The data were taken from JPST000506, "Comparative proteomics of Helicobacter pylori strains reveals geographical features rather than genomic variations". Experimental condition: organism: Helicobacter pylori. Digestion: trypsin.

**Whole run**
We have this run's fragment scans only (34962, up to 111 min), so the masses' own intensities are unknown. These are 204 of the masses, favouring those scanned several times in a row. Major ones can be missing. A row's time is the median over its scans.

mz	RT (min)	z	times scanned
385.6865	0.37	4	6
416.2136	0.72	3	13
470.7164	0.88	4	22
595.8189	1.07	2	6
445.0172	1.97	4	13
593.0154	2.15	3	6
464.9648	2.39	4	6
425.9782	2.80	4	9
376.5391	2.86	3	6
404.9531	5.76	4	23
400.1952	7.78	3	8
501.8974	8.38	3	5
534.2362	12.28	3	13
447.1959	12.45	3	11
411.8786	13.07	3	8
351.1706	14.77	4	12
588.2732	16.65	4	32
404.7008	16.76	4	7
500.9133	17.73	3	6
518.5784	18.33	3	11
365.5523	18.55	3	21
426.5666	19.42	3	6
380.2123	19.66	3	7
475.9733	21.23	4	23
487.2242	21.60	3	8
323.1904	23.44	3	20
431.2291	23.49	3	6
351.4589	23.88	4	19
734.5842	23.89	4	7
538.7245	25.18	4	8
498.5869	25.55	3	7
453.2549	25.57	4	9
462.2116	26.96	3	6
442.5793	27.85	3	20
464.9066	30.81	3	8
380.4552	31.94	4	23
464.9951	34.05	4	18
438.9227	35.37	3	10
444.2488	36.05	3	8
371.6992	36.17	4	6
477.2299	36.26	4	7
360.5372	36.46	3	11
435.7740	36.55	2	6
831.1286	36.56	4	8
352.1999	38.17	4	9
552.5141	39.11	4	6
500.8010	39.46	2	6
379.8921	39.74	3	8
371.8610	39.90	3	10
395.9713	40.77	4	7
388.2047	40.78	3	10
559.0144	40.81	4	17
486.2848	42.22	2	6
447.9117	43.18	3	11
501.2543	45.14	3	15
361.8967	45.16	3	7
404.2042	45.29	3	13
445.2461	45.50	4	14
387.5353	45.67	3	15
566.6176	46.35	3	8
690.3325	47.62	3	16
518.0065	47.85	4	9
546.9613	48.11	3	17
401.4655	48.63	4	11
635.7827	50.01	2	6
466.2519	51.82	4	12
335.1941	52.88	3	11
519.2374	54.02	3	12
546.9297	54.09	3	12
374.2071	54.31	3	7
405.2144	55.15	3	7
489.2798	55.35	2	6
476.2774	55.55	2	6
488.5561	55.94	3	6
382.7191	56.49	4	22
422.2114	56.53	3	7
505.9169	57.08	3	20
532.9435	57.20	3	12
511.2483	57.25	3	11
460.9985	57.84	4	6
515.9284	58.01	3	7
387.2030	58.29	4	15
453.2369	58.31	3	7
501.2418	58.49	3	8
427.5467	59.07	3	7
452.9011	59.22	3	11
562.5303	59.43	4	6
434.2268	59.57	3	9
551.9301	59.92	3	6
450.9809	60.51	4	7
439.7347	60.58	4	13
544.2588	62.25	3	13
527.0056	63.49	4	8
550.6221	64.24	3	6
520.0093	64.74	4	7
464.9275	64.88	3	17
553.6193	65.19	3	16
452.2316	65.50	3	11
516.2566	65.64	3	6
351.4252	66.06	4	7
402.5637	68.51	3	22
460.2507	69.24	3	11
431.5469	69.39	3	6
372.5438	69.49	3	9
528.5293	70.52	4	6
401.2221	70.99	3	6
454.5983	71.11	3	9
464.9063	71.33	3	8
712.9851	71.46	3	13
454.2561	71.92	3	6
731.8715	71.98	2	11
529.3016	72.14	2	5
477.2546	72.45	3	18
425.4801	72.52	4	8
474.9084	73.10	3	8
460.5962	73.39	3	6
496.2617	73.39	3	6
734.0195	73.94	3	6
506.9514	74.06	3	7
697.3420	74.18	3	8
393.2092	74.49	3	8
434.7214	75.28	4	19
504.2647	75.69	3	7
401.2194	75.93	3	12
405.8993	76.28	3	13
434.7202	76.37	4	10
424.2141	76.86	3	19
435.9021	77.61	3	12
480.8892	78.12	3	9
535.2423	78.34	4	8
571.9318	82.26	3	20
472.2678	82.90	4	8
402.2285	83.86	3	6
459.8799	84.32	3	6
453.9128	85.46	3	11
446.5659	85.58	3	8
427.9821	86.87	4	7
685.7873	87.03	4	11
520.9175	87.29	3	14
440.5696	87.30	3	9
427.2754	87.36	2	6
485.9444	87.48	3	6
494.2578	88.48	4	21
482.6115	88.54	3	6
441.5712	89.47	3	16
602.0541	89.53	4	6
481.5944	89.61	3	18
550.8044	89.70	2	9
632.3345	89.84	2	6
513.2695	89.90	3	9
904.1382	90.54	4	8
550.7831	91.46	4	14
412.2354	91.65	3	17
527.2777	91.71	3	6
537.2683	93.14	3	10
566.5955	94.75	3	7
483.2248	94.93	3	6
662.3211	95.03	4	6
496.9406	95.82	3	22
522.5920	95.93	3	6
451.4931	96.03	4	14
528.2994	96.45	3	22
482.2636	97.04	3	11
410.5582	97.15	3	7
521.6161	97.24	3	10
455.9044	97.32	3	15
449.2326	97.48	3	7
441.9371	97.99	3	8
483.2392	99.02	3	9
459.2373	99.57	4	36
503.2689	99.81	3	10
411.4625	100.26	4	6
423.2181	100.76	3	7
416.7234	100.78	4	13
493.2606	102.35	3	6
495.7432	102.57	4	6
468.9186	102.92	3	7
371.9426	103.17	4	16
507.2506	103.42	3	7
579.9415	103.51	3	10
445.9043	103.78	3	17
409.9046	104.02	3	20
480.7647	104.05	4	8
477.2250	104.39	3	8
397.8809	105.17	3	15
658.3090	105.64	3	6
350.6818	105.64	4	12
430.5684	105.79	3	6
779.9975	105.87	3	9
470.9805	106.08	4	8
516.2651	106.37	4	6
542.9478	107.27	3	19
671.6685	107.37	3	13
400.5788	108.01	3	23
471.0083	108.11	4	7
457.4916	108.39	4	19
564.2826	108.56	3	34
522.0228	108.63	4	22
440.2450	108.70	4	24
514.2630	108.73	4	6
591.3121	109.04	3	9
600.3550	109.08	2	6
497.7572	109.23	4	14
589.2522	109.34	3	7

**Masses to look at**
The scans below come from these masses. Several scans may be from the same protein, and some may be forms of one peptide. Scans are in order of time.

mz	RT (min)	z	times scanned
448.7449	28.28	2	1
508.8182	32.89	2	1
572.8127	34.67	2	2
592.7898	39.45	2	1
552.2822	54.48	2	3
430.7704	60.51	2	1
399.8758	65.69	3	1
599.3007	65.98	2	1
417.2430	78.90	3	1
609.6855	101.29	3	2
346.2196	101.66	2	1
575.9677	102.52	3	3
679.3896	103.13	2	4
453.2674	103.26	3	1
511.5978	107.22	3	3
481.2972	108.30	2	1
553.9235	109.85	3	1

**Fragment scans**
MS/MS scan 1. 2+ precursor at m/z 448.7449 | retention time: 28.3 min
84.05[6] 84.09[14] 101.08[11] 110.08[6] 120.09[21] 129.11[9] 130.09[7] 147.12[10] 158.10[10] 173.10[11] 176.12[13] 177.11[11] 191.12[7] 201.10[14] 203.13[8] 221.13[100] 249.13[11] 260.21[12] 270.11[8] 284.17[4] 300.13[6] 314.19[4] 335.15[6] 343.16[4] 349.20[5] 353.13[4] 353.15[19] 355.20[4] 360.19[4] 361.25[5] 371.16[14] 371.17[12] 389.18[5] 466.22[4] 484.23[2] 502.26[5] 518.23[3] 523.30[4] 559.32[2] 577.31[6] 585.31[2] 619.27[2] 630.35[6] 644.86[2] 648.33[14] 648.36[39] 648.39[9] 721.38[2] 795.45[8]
Peptide candidates:
- TFAESTIK [90%]
Peak labels: 249.13: b2+, 361.25: y3+, 518.23: b5-H2O+, 559.32: y5-H2O+, 577.31: y5+, 619.27: b6-H2O+, 630.35: y6-H2O+, 648.36: y6+

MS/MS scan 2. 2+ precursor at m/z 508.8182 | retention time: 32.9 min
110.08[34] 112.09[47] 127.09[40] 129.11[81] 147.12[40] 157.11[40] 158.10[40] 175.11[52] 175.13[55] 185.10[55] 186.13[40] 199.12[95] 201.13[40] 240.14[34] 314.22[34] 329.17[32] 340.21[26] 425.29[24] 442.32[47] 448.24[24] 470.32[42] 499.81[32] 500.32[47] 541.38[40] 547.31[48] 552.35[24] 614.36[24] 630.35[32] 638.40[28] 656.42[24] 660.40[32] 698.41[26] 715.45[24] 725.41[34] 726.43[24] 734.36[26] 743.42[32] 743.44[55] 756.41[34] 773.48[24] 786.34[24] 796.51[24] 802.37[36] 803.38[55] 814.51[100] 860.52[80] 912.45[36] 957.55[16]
Peptide candidates:
- RSLIVSSVR [99%]
Peak labels: 129.11: a1+, 448.24: y4+, 499.81: precursor-H2O++, 547.31: y5+, 552.35: b5-NH3+, 638.40: b6-H2O+, 656.42: b6+, 660.40: y6+, 715.45: a7+, 743.44: b7+, 773.48: y7+, 860.52: y8+

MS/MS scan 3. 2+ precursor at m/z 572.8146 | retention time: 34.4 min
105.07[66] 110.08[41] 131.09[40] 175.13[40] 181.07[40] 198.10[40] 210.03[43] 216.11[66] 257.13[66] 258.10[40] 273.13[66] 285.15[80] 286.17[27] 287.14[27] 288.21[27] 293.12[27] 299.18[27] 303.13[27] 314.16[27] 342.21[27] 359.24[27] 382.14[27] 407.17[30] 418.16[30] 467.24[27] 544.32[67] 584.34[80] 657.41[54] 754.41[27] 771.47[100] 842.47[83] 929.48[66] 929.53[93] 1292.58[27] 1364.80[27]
Peptide candidates:
- SQSANLGQAIR [99%]
Peak labels: 303.13: b3+, 342.21: y3-NH3+, 359.24: y3+, 544.32: y5+, 657.41: y6+, 754.41: y7-NH3+, 842.47: y8+, 929.53: y9+

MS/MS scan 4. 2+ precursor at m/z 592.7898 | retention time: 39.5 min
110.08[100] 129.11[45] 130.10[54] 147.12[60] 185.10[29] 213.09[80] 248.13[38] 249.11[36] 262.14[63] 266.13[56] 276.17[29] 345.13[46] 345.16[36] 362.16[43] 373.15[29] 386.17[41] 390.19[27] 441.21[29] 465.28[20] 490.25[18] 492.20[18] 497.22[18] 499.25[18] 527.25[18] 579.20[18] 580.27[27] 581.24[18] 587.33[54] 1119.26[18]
Peptide candidates: none found

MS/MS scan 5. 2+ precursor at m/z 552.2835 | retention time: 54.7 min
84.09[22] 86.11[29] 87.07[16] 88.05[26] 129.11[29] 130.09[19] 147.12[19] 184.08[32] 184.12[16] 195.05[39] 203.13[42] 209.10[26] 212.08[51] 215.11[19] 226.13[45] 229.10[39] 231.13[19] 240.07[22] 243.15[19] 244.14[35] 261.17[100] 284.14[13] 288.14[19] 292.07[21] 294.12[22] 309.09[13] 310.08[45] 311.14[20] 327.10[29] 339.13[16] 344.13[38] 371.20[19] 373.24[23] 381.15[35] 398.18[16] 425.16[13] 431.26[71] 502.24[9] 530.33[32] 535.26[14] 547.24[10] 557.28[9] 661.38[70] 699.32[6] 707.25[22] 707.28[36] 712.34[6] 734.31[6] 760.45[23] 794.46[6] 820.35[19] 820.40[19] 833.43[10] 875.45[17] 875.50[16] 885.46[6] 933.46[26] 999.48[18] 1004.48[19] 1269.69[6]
Peptide candidates:
- VAILC[Carbamidomethyl]ENER [90%]
Peak labels: 129.11: immonium R, 547.24: y4+, 707.28: y5+, 820.35: y6+, 933.46: y7+, 1004.48: y8+

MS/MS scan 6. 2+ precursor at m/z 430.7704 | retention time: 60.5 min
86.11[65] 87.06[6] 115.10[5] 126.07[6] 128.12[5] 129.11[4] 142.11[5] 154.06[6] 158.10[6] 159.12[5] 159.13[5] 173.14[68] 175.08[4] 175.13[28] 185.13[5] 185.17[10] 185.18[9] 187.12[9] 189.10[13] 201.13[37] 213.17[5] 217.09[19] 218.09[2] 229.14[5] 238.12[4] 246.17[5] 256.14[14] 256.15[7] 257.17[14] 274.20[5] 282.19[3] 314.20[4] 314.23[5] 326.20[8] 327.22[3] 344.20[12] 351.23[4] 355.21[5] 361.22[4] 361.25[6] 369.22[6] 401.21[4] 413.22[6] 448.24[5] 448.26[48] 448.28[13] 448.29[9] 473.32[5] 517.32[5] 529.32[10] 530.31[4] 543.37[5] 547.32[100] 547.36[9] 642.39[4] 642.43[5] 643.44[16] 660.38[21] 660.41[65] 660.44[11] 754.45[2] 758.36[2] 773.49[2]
Compared with scan 2, this peptide measures about 156.10 Da lighter. The peaks in common include that scan's y5+, y6+ and y7+.
Peptide candidates:
- SLIVSSVR [99%]
Peak labels: 129.11: immonium R, 314.20: b3+, 344.20: y3-NH3+, 361.22: y3+, 448.26: y4+, 547.32: y5+, 642.39: y6-H2O+, 660.41: y6+, 773.49: y7+

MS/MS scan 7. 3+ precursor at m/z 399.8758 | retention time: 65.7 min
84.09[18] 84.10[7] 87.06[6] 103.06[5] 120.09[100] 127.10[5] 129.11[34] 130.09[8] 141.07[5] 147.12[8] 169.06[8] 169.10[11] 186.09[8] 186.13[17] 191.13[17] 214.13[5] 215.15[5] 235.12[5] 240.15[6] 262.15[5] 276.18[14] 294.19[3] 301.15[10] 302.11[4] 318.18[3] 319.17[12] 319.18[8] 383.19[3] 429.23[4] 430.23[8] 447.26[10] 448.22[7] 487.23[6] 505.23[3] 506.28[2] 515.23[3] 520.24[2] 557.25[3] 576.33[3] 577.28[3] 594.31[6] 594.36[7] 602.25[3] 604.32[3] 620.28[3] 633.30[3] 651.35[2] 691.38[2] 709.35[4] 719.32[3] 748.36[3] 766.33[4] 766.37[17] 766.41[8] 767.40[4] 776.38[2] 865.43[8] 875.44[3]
Peptide candidates:
- FANVGDFKGDK [98%]
Peak labels: 301.15: y3-H2O+, 319.17: y3+, 430.23: y4-NH3+, 447.26: y4+, 709.35: y6+, 748.36: y7-H2O+, 766.37: y7+, 865.43: y8+

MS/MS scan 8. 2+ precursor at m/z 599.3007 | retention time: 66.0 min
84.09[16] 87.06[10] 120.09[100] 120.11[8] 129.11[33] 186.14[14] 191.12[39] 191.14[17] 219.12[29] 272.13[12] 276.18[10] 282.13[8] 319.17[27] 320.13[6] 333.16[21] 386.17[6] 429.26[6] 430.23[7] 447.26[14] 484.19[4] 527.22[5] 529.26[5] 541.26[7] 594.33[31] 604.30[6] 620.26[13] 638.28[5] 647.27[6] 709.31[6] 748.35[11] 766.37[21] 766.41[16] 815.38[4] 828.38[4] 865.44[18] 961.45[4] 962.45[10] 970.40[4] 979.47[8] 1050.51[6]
Same neutral mass as scan 7, in a different charge state and at about the same time. The peaks in common include that scan's y4+, y7+ and y8+.
Peptide candidates:
- FANVGDFKGDK [99%]
Peak labels: 333.16: b3+, 430.23: y4-NH3+, 447.26: y4+, 594.33: y5+, 748.35: y7-H2O+, 766.37: y7+, 865.44: y8+, 962.45: y9-NH3+, 979.47: y9+, 1050.51: y10+

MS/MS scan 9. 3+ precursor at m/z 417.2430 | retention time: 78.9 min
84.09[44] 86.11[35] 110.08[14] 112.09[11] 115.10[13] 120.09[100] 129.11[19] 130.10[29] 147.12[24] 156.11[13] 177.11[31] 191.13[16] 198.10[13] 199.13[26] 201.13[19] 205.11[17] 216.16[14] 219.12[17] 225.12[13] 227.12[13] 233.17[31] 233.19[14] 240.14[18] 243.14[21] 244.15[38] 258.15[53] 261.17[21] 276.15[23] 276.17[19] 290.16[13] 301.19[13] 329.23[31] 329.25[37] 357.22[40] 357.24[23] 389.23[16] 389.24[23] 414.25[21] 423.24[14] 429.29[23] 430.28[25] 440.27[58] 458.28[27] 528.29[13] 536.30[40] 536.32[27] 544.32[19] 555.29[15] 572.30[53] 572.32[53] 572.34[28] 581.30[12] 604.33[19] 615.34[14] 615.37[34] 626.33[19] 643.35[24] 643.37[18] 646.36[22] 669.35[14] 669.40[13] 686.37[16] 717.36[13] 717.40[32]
Peptide candidates:
- RSLTNAAFLEK [99%]
Peak labels: 276.15: y2+, 329.23: a3+, 357.22: b3+, 389.24: y3+, 430.28: a4+, 440.27: b4-H2O+, 458.28: b4+, 536.30: y4+, 544.32: a5+, 555.29: b5-NH3+, 572.32: b5+, 626.33: b6-NH3+, 643.35: b6+

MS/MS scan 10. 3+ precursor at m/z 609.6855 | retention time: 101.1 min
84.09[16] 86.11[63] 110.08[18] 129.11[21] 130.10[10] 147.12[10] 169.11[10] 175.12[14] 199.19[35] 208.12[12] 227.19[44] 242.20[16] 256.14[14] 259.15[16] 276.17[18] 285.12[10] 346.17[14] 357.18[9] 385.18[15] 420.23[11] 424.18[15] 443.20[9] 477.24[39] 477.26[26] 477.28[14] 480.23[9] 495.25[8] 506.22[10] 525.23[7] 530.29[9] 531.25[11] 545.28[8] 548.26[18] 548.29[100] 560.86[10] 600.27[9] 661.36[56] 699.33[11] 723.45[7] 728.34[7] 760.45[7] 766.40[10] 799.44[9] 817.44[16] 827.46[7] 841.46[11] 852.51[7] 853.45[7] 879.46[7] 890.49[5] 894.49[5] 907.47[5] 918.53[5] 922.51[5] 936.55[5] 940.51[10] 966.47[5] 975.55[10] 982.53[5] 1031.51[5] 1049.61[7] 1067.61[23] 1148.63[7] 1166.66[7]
Peptide candidates:
- ILLKPASEGTGVIAGGSTR [90%]
Peak labels: 276.17: y2+, 346.17: y3-NH3+, 477.24: y5+, 531.25: y6-NH3+, 548.29: y6+, 661.36: y7+, 799.44: y9-H2O+, 852.51: b8+, 1049.61: b11-H2O+, 1067.61: b11+, 1166.66: b12+

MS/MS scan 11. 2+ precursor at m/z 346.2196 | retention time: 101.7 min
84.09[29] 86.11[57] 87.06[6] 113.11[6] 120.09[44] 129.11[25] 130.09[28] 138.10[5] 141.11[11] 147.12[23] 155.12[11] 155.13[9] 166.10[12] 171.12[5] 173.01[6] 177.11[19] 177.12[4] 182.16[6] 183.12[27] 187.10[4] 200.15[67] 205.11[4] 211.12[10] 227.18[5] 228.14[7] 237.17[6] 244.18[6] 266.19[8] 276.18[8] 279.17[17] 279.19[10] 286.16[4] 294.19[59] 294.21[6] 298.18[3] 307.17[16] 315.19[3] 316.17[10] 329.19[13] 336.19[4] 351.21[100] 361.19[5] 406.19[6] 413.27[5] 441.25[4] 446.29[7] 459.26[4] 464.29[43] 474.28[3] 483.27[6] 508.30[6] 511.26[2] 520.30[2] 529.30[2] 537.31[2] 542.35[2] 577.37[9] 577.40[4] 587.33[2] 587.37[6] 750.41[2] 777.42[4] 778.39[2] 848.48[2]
Peptide candidates: unassigned

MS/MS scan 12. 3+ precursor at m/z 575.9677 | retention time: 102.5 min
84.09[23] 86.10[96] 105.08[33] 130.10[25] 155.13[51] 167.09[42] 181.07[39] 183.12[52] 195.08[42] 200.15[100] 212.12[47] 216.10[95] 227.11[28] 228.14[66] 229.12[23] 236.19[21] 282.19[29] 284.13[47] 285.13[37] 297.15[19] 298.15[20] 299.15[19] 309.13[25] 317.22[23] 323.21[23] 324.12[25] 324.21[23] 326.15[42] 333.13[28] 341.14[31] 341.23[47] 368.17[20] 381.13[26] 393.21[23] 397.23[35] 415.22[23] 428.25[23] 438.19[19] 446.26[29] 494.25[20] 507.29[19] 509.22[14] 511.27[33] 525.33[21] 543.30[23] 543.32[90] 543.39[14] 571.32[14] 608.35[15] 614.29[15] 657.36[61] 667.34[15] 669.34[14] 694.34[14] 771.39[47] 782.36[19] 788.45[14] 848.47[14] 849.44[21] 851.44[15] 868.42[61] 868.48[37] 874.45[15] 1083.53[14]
Peptide candidates:
- NLISQSTNPNNPEGLK [90%]
Peak labels: 317.22: y3+, 323.21: b3-H2O+, 428.25: b4+, 446.26: y4+, 543.32: y5+, 657.36: y6+, 771.39: y7+, 851.44: y8-NH3+, 1083.53: y10+

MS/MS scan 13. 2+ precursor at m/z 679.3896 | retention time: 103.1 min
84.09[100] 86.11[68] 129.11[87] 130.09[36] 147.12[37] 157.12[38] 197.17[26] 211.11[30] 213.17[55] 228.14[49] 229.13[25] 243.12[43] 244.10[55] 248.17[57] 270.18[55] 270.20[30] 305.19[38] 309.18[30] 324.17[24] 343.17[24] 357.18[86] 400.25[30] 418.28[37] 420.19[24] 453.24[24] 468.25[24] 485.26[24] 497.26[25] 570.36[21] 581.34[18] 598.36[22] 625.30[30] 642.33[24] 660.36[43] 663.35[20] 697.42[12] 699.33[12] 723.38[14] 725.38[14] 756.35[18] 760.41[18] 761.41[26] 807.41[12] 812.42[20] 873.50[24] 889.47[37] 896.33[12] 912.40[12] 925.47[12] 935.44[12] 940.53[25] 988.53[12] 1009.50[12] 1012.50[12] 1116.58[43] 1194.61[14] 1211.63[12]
Peptide candidates:
- KLNEIVQDIGTK [90%]
Peak labels: 400.25: y4-H2O+, 468.25: b4-NH3+, 485.26: b4+, 581.34: b5-NH3+, 598.36: b5+, 697.42: b6+, 760.41: y7+, 873.50: y8+, 940.53: b8+, 1116.58: y10+

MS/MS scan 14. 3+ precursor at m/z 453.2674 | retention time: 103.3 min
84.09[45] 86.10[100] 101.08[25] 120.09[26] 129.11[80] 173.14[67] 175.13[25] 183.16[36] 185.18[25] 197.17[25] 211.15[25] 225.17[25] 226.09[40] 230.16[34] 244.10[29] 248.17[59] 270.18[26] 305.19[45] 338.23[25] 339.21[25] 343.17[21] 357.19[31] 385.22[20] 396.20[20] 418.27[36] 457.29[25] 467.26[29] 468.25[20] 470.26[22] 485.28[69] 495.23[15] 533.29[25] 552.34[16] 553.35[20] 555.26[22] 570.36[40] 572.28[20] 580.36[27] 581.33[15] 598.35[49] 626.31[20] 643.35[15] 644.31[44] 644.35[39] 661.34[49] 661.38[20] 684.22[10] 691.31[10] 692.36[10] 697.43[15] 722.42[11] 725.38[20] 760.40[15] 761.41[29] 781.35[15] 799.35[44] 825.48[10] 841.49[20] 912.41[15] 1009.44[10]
Peptide candidates:
- KLNEIVQDIGTK [90%]
Peak labels: 305.19: y3+, 339.21: b3-NH3+, 418.27: y4+, 467.26: b4-H2O+, 468.25: b4-NH3+, 533.29: y5+, 570.36: a5+, 580.36: b5-H2O+, 581.33: b5-NH3+, 598.35: b5+, 661.34: y6+, 697.43: b6+, 825.48: b7+

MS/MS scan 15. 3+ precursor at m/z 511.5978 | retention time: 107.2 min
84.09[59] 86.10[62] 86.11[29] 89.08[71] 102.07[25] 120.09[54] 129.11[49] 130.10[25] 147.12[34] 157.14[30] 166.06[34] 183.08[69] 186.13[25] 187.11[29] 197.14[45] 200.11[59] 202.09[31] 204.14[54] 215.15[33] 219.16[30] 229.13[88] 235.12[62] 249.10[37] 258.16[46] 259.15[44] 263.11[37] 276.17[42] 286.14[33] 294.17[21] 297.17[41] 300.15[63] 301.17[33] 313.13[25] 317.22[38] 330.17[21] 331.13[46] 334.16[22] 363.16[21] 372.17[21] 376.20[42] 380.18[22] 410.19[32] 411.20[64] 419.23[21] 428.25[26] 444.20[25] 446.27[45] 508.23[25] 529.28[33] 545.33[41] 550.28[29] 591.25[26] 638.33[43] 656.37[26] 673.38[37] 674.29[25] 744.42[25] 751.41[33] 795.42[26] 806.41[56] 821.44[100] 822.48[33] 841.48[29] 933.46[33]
Peptide candidates:
- NSEIM[Oxidation]TPAQVELGK [90%]
Peak labels: 317.22: y3+, 428.25: y4-H2O+, 446.27: y4+, 545.33: y5+, 591.25: b5+, 656.37: y6-NH3+, 673.38: y6+, 674.29: b6-H2O+, 744.42: y7+, 841.48: y8+

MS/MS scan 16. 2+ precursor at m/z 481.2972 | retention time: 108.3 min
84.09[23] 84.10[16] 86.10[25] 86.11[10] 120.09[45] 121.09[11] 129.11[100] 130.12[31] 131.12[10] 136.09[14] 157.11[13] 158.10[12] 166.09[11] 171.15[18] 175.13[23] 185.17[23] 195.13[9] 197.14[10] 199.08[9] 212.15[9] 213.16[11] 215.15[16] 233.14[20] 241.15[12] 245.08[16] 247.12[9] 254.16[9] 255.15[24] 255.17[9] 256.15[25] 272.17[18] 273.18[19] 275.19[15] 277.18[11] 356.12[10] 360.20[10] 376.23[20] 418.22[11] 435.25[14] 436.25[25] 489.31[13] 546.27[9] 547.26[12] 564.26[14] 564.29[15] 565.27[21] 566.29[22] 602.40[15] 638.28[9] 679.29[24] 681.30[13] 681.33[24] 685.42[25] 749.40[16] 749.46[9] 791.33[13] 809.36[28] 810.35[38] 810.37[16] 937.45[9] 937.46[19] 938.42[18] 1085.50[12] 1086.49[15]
Peptide candidates:
- LVM[Oxidation]LLTGAK [90%]
Peak labels: 213.16: b2+, 360.20: b3+, 376.23: y4+, 489.31: y5+, 602.40: y6+

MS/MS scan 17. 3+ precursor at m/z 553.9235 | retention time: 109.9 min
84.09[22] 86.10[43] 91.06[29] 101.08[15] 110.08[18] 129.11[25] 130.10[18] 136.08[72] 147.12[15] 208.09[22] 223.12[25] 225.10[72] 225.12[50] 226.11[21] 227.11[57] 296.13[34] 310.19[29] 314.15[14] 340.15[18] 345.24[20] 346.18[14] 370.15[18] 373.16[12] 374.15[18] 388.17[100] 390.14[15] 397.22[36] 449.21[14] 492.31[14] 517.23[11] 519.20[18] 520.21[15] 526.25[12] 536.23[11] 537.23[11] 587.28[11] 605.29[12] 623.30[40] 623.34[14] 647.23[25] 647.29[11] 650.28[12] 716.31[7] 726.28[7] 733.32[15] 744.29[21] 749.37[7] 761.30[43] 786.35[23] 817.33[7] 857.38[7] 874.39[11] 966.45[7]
Peptide candidates:
- SHYMQNLYPESYK [99%]
Peak labels: 370.15: b3-H2O+, 374.15: internal MQN, 388.17: b3+, 519.20: b4+, 526.25: y4+, 605.29: y5-H2O+, 623.30: y5+, 761.30: b6+, 857.38: b7-NH3+, 874.39: b7+

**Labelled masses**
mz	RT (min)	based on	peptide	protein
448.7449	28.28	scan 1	TFAESTIK	Cag pathogenicity island protein (Q75XQ3)
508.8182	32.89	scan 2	RSLIVSSVR	lysS
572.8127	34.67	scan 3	SQSANLGQAIR	flaB
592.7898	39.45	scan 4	unassigned	-
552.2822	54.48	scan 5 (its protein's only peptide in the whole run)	VAILC[Carbamidomethyl]ENER	2-hydroxy-6-oxohepta-2,4-dienoate hydrolase (A0A238GV23) (rests on one peptide)
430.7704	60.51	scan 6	SLIVSSVR	lysS
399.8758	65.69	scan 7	FANVGDFKGDK	Cytochrome C biogenesis protein CcsA (A0A1Q9JA92)
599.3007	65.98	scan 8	FANVGDFKGDK	Cytochrome C biogenesis protein CcsA (A0A1Q9JA92)
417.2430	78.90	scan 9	RSLTNAAFLEK	lysS
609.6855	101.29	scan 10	ILLKPASEGTGVIAGGSTR	rpsE
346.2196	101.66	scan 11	unassigned	-
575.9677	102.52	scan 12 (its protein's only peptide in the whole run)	NLISQSTNPNNPEGLK	Putative Outer membrane protein (A0A6F8EKS1) (rests on one peptide)
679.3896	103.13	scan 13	KLNEIVQDIGTK	Cag pathogenicity island protein (Q75XQ3)
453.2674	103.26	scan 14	KLNEIVQDIGTK	Cag pathogenicity island protein (Q75XQ3)
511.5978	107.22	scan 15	NSEIM[Oxidation]TPAQVELGK	Cytochrome C biogenesis protein CcsA (A0A1Q9JA92)
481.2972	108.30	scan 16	LVM[Oxidation]LLTGAK	lysS
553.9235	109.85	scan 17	SHYMQNLYPESYK	rdxA

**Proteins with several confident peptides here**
- Scans 1, 13 and 14: 2 peptides of Cag pathogenicity island protein (HP0526, Q75XQ3). These scans cover residues 89-96 and 160-171 of its 199 residues.
- Scans 2, 6, 9 and 16: 4 peptides of Lysine--tRNA ligase (lysS, P56126). These scans cover residues 31-41, 176-184 and 469-477 of its 501 residues.
- Scans 7, 8 and 15: 2 peptides of Cytochrome C biogenesis protein CcsA (BIZ48_01705, A0A1Q9JA92). These scans cover residues 59-72 and 258-268 of its 350 residues.